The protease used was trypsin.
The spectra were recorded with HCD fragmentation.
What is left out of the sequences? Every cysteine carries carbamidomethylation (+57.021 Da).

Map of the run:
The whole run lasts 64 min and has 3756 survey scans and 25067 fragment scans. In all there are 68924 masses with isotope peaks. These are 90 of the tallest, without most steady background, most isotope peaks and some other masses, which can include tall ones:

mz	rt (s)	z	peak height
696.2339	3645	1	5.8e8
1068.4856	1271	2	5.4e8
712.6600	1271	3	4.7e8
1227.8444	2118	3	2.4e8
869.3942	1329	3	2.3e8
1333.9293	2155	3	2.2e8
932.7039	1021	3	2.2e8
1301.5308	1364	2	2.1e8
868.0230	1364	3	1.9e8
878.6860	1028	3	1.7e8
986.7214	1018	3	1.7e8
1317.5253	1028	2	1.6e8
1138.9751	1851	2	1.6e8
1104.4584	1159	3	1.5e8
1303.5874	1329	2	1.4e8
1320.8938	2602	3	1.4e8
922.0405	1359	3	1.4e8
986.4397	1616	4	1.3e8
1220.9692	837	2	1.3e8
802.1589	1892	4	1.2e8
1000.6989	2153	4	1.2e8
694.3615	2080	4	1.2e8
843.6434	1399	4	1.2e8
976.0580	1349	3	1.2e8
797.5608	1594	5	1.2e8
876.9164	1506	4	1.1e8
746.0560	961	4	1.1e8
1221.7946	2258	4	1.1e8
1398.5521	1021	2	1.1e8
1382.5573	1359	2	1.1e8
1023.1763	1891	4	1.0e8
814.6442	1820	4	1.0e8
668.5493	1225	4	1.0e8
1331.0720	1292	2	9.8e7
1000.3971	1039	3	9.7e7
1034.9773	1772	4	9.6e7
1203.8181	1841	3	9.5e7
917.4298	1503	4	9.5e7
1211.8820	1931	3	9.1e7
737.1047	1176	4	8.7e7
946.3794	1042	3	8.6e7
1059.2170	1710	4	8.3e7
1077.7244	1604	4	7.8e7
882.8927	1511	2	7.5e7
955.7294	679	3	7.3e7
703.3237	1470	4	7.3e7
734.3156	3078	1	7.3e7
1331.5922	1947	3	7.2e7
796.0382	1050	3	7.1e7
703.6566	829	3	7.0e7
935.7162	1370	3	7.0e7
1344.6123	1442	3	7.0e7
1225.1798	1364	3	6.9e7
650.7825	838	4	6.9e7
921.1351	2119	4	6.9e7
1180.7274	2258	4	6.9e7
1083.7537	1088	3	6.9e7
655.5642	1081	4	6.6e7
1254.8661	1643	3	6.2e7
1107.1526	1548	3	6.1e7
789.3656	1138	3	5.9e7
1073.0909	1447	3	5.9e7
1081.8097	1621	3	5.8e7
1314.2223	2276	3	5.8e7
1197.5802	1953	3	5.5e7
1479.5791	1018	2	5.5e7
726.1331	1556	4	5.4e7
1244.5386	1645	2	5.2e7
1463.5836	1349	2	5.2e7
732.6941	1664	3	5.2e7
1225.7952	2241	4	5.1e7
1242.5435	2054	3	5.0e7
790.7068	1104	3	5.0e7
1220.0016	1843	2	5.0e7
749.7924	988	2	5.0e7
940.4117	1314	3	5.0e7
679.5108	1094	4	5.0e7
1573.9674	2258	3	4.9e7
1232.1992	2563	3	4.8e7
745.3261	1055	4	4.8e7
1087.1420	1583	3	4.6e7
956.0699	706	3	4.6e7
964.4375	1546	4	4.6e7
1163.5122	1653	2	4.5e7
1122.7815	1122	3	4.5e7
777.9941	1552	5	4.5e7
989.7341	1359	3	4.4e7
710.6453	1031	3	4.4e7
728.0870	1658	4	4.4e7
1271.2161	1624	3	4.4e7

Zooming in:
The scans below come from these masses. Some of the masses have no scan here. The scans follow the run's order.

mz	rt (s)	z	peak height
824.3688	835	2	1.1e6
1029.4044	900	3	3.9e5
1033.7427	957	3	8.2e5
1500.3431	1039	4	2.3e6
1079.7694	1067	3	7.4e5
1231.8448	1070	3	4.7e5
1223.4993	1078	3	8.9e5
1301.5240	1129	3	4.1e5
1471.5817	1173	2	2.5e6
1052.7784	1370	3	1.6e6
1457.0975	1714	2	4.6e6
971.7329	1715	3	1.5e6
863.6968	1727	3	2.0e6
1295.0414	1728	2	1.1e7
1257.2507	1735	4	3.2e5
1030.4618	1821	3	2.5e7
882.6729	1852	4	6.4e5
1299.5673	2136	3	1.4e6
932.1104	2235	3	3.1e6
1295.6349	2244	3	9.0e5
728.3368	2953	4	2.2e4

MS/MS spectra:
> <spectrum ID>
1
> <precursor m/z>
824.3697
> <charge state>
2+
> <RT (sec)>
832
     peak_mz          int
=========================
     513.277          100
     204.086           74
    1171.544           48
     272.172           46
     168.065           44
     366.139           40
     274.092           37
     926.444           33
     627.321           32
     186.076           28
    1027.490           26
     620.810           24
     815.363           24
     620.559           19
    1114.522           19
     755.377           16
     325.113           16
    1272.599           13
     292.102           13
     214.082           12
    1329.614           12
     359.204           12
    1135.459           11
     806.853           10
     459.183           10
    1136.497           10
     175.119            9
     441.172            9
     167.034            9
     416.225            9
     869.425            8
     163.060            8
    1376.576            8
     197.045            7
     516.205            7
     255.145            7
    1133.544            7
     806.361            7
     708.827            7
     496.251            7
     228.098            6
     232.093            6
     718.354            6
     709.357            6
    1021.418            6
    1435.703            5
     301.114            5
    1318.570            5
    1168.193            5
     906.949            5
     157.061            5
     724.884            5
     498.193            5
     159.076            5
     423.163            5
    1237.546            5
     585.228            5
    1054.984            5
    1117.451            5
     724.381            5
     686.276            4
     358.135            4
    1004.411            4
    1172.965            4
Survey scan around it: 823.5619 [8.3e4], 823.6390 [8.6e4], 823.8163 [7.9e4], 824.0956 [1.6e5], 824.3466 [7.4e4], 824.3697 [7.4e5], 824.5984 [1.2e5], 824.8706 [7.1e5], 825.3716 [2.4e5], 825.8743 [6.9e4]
Labelled peaks: no ion series assigned
Top candidate: no peptide assigned

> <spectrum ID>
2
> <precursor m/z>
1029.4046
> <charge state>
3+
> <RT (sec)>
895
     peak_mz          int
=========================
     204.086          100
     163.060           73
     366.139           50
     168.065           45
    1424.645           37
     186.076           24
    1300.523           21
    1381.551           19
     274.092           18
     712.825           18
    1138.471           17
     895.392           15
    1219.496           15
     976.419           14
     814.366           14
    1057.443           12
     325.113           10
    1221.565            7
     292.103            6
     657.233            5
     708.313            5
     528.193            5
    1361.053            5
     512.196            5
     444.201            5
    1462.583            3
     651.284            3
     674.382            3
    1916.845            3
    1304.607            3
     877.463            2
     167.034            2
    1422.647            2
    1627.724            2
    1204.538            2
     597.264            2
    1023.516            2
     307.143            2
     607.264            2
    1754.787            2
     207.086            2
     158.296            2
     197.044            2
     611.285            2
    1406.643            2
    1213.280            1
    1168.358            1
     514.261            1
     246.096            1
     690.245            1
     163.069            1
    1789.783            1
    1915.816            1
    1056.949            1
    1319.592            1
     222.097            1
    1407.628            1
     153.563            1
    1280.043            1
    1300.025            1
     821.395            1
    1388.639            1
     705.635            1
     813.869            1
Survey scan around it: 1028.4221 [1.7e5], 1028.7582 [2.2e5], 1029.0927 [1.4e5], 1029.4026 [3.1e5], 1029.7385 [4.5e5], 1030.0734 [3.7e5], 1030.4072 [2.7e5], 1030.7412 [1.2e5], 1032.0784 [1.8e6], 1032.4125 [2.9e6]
Labelled peaks:
307.143 y2
444.201 y3
607.264 y4
708.313 y5
821.395 y6
514.261 b5
1057.443 b9-H2O
168.065 oxonium HexNAc-2H2O
186.076 oxonium HexNAc-H2O
204.086 oxonium HexNAc
366.139 oxonium HexHexNAc
528.193 oxonium Hex2HexNAc
597.264 Y3^3
611.285 Y0^2
651.284 Y4^3
712.825 Y1^2
814.366 Y2^2
895.392 Y3^2
976.419 Y4^2
1221.565 Y0
1424.645 Y1
1627.724 Y2
1789.783 Y3
Top candidate: ASQNITYHCK, glycosylated (about 1865 Da of glycan, composition uncertain) (90%)

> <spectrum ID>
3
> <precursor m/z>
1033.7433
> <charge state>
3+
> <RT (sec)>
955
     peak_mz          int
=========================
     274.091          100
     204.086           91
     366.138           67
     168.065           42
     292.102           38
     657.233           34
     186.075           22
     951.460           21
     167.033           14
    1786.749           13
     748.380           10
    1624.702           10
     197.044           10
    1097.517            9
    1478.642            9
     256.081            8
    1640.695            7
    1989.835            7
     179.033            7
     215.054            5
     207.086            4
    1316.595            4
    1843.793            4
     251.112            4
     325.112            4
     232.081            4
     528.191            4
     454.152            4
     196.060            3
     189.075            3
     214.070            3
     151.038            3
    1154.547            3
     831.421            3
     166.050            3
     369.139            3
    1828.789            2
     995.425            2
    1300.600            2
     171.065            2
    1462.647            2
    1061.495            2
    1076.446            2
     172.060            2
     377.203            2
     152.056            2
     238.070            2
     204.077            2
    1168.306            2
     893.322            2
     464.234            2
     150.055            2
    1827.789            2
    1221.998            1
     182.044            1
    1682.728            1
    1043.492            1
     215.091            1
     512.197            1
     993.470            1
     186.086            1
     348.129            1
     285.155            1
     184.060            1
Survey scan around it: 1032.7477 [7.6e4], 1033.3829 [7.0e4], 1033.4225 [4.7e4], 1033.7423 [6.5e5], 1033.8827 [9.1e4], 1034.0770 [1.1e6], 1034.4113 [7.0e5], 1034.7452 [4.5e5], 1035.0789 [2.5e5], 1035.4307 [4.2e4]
Labelled peaks: no ion series assigned
Top candidate: no reliable match

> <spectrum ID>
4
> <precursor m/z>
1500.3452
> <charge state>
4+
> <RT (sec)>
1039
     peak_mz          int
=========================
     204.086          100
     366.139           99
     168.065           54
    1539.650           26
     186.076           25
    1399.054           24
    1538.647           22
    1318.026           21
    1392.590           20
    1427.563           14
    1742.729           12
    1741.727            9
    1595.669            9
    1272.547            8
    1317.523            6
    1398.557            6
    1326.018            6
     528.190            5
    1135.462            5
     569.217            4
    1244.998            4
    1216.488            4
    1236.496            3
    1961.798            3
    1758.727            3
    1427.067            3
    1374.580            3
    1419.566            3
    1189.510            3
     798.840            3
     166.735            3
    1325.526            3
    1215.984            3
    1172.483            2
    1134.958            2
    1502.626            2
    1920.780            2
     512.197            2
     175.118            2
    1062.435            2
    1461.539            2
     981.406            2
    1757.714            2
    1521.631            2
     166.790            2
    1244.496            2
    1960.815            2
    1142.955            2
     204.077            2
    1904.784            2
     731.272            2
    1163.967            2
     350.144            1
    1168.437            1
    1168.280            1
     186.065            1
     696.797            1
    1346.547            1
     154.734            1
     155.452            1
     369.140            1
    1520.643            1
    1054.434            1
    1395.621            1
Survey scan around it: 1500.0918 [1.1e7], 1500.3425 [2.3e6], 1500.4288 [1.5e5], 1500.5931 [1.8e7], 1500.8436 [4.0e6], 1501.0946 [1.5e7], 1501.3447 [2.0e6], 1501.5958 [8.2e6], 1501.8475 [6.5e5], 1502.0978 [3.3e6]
Labelled peaks: no ion series assigned
Top candidate: no reliable match

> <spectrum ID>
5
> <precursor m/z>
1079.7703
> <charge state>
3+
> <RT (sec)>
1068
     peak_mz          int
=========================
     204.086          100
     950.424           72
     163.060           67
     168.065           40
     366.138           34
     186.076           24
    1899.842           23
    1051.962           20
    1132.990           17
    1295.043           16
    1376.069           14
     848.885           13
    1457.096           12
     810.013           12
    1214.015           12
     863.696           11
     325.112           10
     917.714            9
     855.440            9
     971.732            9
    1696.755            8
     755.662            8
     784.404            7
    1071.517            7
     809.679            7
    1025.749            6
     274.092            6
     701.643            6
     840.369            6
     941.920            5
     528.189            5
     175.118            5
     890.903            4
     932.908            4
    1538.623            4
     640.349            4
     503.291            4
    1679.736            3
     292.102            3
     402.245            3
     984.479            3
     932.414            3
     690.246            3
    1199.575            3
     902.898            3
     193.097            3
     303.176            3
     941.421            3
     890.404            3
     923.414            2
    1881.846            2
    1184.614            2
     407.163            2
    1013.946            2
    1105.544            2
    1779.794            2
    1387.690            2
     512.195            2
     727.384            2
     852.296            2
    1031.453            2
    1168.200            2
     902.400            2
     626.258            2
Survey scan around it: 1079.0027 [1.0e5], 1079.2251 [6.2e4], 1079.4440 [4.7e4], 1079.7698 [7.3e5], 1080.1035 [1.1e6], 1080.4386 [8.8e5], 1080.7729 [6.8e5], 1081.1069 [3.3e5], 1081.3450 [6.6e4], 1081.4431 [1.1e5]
Labelled peaks:
175.118 y1
303.176 y2
855.440 y8
984.479 y9
1071.517 y10
1199.575 y11
626.258 b5
193.097 a2
168.065 oxonium HexNAc-2H2O
186.076 oxonium HexNAc-H2O
204.086 oxonium HexNAc
366.138 oxonium HexHexNAc
528.189 oxonium Hex2HexNAc
701.643 Y2^3
755.662 Y3^3
809.679 Y4^3
848.885 Y0^2
863.696 Y5^3
950.424 Y1^2
1051.962 Y2^2
1132.990 Y3^2
1214.015 Y4^2
1295.043 Y5^2
1696.755 Y0
1899.842 Y1
810.013 Y4^3 13C
Top candidate: GYYNQSEGGSHTIQR plus an N-glycan near 1541 Da; its composition is open (90%)

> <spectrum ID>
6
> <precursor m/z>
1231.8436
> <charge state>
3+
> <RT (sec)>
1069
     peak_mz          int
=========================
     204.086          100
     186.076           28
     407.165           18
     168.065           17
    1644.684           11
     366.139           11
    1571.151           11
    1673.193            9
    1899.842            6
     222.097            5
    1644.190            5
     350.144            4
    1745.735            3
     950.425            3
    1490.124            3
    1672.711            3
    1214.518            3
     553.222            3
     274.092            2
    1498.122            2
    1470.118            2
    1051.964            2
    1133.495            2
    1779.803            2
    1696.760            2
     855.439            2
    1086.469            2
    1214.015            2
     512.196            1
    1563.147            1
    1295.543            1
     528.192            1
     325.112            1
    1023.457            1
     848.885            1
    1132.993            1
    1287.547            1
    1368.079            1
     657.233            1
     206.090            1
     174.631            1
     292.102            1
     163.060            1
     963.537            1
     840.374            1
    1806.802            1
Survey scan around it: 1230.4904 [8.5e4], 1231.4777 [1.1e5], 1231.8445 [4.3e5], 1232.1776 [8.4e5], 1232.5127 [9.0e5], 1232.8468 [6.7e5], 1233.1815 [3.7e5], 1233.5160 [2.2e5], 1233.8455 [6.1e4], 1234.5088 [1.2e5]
Labelled peaks: no ion series assigned
Top candidate: no reliable match

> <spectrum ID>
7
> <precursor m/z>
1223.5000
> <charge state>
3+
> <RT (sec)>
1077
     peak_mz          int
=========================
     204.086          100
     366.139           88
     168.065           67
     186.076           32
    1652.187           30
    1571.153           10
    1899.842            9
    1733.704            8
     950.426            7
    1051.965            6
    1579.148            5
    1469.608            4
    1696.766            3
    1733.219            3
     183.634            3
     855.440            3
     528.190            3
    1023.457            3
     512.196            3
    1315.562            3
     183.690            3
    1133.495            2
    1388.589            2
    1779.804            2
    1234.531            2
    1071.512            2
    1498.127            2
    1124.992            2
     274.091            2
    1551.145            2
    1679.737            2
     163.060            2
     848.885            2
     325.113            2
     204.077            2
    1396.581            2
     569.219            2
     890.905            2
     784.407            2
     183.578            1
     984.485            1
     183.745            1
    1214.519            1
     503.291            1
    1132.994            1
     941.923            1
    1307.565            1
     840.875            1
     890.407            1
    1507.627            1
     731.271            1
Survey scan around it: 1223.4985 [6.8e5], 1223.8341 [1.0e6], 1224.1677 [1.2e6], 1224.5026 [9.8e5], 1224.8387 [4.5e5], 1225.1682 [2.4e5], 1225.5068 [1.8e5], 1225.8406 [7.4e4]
Labelled peaks:
855.440 y8
984.485 y9
1071.512 y10
168.065 oxonium HexNAc-2H2O
186.076 oxonium HexNAc-H2O
204.086 oxonium HexNAc
366.139 oxonium HexHexNAc
512.196 oxonium HexHexNAcFuc
528.190 oxonium Hex2HexNAc
848.885 Y0^2
950.426 Y1^2
1023.457 Y1+Fuc^2
1051.965 Y2^2
1124.992 Y2+Fuc^2
1132.994 Y3^2
1696.766 Y0
1899.842 Y1
1133.495 Y3^2 13C
Top candidate: GYYN(HexNAc5Hex5Fuc1)QSEGGSHTIQR (90%)

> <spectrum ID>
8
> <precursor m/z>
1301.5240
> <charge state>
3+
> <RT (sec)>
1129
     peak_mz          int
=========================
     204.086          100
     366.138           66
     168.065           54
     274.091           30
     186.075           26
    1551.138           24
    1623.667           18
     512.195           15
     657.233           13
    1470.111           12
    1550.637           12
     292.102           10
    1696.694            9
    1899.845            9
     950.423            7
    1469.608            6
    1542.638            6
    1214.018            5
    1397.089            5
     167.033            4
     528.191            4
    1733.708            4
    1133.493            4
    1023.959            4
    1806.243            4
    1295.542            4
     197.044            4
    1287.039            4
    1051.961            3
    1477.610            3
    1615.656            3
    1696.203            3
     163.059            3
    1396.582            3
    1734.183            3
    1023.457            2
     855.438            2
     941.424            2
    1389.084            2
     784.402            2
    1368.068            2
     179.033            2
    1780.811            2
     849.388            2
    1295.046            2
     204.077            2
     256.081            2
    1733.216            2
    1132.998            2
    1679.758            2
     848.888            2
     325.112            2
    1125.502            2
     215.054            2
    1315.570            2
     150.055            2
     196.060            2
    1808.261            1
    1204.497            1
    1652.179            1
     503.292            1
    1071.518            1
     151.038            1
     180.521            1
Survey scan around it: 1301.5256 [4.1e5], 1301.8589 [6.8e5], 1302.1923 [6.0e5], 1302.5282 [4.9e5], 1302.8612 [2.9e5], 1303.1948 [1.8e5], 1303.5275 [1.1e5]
Labelled peaks: no ion series assigned
Top candidate: no confident match

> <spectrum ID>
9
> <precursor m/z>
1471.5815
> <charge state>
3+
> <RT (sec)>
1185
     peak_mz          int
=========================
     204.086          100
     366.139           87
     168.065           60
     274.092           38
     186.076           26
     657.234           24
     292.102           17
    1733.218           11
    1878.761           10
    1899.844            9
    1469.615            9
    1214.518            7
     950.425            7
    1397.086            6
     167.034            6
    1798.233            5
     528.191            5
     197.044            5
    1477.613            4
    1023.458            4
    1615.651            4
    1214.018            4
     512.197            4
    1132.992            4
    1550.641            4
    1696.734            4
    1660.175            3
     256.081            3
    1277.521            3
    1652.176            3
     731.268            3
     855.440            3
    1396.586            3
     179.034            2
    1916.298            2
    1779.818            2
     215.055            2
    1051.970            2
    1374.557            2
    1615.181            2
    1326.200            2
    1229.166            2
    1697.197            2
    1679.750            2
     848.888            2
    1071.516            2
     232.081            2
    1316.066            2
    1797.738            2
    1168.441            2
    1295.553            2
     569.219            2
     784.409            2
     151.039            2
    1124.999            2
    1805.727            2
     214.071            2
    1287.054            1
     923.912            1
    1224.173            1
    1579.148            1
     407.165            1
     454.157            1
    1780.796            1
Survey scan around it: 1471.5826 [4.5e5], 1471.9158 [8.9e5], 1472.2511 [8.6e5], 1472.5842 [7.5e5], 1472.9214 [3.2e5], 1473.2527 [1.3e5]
Labelled peaks: no ion series assigned
Top candidate: unassigned

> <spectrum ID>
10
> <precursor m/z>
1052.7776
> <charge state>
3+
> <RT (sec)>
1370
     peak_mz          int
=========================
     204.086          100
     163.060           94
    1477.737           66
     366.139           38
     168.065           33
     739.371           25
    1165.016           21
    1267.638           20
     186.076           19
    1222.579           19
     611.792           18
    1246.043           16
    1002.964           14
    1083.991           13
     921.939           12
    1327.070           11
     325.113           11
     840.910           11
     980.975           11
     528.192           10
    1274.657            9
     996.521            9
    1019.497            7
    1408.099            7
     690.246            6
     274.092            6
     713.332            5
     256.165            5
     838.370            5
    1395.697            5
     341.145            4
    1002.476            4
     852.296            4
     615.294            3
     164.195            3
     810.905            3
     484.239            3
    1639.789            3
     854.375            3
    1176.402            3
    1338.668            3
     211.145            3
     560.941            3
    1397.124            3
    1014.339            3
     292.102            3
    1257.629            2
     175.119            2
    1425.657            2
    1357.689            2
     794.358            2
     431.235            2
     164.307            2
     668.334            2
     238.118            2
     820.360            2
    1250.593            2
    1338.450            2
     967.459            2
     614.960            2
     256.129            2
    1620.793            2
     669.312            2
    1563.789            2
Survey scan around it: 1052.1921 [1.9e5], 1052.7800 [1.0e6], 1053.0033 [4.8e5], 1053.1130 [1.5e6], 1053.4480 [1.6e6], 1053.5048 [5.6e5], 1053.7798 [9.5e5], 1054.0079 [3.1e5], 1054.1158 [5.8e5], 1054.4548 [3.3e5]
Labelled peaks: no ion series assigned
Top candidate: no reliable match

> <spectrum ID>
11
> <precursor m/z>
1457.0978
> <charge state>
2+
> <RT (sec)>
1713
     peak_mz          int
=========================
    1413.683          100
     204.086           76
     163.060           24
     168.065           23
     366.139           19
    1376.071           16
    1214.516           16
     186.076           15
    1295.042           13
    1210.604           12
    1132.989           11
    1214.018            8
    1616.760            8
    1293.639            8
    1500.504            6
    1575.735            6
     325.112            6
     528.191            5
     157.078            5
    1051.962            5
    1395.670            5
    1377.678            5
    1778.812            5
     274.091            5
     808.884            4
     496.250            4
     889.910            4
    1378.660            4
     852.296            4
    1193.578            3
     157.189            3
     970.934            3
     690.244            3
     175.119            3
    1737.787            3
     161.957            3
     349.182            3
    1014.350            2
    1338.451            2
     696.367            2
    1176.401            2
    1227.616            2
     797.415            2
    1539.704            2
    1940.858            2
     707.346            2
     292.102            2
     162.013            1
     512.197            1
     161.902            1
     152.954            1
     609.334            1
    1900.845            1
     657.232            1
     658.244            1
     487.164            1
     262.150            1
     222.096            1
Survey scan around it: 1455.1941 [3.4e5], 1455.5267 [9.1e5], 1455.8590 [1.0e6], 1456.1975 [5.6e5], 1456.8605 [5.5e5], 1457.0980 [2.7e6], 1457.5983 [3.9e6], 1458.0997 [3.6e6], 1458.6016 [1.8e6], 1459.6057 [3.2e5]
Labelled peaks:
175.119 y1
262.150 y2
349.182 y3
496.250 y4
609.334 y5
797.415 y7
168.065 oxonium HexNAc-2H2O
186.076 oxonium HexNAc-H2O
204.086 oxonium HexNAc
366.139 oxonium HexHexNAc
528.191 oxonium Hex2HexNAc
707.346 Y1^2
808.884 Y2^2
889.910 Y3^2
970.934 Y4^2
1051.962 Y5^2
1210.604 Y0
1413.683 Y1
1616.760 Y2
1778.812 Y3
1940.858 Y4
Top candidate: GELNSTLFSSR carrying about 1703 Da of N-glycan of unsettled composition (90%)

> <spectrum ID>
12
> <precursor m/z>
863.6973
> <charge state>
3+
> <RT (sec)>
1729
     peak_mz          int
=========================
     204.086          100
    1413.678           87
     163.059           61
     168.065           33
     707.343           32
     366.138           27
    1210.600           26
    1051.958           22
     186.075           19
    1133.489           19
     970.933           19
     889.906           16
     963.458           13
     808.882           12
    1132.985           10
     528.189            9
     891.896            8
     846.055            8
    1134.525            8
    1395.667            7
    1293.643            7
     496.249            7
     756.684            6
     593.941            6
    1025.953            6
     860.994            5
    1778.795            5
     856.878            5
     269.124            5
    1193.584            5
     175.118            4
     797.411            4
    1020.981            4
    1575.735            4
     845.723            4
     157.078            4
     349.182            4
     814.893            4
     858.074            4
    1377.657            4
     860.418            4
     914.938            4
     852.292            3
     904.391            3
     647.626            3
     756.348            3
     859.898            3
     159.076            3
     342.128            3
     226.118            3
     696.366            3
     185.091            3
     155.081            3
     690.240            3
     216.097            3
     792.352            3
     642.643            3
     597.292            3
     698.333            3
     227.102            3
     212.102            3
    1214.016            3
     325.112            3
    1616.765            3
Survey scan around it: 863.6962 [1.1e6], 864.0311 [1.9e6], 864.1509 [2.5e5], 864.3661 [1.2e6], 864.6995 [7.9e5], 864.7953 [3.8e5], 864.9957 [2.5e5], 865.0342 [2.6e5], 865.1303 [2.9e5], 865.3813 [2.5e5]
Labelled peaks:
175.118 y1
349.182 y3
496.249 y4
797.411 y7
698.333 b7-NH3
159.076 a2
168.065 oxonium HexNAc-2H2O
186.075 oxonium HexNAc-H2O
204.086 oxonium HexNAc
366.138 oxonium HexHexNAc
528.189 oxonium Hex2HexNAc
647.626 Y4^3
707.343 Y1^2
808.882 Y2^2
889.906 Y3^2
970.933 Y4^2
1051.958 Y5^2
1210.600 Y0
1413.678 Y1
1616.765 Y2
1778.795 Y3
Top candidate: GELNSTLFSSR with an N-glycan of about 1378 Da, composition not settled (90%)

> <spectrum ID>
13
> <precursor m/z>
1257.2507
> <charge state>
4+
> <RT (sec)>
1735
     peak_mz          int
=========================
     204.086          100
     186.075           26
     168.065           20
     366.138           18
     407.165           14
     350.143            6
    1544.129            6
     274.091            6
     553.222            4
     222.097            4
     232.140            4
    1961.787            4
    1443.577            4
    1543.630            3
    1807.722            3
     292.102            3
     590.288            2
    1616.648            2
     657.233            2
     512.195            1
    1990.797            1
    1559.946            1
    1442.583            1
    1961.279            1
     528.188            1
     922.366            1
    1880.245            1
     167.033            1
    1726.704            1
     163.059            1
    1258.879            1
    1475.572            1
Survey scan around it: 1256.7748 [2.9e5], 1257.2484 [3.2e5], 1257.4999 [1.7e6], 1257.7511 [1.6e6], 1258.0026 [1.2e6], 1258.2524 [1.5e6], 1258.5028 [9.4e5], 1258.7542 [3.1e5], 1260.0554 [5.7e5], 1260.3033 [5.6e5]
Labelled peaks: no ion series assigned
Top candidate: unknown

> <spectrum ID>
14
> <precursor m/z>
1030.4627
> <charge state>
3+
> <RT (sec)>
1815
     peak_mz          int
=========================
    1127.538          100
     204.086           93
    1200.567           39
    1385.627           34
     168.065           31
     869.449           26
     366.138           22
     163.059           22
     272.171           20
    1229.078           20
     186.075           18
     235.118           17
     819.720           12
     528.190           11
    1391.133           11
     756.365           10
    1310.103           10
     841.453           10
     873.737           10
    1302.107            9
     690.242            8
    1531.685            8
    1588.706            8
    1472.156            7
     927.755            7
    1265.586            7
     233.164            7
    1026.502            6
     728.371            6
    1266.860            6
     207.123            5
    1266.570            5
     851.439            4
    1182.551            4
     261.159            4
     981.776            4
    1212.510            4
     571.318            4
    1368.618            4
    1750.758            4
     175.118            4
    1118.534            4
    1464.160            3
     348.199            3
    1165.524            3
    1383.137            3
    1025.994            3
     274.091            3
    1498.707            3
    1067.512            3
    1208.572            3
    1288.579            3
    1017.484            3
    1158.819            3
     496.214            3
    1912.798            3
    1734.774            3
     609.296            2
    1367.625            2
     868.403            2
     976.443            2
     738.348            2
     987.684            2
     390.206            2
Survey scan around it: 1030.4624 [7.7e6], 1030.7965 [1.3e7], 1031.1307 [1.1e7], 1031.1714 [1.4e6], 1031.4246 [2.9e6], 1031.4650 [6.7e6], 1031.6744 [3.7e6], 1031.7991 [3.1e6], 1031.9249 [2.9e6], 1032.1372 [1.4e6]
Labelled peaks:
261.159 y2
390.206 y3
1734.774 y22
869.449 b8
1127.538 b12
1200.567 b31^2
1472.156 b37^2
1288.579 y15-NH3
851.439 b8-H2O
Top candidate: MAAEKQIPGGGSGGGGSGGGGGGGGSGGGRSAGGDENK (60%)

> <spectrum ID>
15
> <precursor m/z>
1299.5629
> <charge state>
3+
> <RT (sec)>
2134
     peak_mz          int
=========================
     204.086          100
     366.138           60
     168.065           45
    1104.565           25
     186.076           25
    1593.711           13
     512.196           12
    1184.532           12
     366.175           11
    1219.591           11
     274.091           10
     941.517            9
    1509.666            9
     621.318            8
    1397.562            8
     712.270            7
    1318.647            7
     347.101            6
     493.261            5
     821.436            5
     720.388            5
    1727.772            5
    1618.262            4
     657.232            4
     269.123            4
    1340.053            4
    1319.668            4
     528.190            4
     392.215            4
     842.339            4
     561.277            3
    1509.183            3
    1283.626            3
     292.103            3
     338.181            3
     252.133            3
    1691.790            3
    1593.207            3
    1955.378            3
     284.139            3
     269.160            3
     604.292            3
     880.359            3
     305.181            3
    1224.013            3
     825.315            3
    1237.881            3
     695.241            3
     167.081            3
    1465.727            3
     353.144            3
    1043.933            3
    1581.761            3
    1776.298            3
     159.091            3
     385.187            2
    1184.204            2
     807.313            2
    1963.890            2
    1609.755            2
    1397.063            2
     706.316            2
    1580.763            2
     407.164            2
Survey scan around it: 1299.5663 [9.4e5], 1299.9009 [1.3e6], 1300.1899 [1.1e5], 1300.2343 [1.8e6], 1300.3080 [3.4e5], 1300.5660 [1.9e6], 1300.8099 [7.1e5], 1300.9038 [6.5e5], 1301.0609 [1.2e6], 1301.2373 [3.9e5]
Labelled peaks: no ion series assigned
Top candidate: unidentified

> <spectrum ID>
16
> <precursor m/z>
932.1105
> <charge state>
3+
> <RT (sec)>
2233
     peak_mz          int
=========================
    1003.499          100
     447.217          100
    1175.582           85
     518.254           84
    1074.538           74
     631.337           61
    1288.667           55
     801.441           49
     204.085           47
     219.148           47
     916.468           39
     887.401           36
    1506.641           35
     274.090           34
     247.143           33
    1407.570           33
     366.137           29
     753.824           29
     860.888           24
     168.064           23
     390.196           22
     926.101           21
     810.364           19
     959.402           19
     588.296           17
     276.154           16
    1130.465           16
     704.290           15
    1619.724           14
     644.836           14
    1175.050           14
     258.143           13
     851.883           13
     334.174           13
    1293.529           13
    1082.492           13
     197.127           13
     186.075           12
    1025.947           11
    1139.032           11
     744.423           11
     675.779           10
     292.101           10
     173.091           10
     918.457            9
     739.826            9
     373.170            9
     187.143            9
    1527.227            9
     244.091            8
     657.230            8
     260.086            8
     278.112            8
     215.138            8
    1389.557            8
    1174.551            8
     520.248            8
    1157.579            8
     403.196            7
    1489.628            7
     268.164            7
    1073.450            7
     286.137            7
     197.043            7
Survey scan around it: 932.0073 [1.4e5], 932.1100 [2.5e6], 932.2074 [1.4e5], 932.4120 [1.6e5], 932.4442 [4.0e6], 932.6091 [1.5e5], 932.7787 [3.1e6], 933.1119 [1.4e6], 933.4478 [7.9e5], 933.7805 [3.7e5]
Labelled peaks: no ion series assigned
Top candidate: not identified

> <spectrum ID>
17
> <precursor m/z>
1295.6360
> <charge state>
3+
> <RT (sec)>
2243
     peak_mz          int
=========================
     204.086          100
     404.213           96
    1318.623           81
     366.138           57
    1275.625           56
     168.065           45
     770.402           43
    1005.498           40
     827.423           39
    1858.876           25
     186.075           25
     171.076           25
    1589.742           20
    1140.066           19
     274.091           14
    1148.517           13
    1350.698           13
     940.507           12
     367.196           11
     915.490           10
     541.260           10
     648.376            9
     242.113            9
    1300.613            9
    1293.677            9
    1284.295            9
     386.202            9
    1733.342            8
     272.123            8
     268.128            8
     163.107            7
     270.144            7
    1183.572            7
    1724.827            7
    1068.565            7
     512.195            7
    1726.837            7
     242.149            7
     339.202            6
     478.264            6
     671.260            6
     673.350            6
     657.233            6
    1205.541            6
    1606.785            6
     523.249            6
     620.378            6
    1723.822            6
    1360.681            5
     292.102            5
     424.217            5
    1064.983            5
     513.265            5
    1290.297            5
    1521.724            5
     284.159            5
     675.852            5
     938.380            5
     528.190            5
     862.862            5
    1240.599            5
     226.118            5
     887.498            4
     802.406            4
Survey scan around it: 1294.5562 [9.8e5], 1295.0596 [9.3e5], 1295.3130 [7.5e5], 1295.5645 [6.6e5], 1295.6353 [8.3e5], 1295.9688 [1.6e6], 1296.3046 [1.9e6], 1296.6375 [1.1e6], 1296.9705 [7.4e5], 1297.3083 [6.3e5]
Labelled peaks: no ion series assigned
Top candidate: unassigned

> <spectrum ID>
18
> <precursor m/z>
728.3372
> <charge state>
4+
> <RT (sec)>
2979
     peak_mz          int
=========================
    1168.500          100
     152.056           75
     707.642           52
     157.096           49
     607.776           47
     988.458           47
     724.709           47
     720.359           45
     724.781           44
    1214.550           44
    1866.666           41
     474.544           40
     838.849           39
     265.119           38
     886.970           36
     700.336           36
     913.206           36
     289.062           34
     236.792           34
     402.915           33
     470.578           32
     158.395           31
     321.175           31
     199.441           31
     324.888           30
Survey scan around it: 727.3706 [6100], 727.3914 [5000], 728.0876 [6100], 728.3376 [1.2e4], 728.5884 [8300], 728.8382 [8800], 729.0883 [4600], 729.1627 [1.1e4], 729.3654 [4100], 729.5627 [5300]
Labelled peaks:
1214.550 y10
607.776 y10^2
1168.500 b20^2
Top candidate: LPTLVPVTHAMMCMNCGCDFSLTVR (60%)

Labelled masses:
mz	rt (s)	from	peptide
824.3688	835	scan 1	unassigned
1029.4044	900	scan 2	ASQNITYHCK carrying about 1865 Da of N-glycan of unsettled composition
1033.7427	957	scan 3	unassigned
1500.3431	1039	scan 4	unassigned
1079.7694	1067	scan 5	GYYNQSEGGSHTIQR, glycosylated (about 1541 Da of glycan, composition uncertain)
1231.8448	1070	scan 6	unassigned
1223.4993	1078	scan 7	GYYN(HexNAc5Hex5Fuc1)QSEGGSHTIQR
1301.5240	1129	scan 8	unassigned
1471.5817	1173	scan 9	unassigned
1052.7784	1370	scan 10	unassigned
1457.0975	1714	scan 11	GELNSTLFSSR with an N-glycan of about 1703 Da, composition not settled
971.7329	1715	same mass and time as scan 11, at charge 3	GELNSTLFSSR plus an N-glycan near 1703 Da; its composition is open
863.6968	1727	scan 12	GELNSTLFSSR with an N-glycan of about 1378 Da, composition not settled
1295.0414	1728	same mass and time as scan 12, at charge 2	GELNSTLFSSR carrying about 1378 Da of N-glycan of unsettled composition
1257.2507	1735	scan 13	unassigned
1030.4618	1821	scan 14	MAAEKQIPGGGSGGGGSGGGGGGGGSGGGRSAGGDENK (uncertain)
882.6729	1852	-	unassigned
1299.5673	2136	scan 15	unassigned
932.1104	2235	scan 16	unassigned
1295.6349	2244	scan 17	unassigned
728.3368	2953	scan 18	LPTLVPVTHAMMCMNCGCDFSLTVR (uncertain)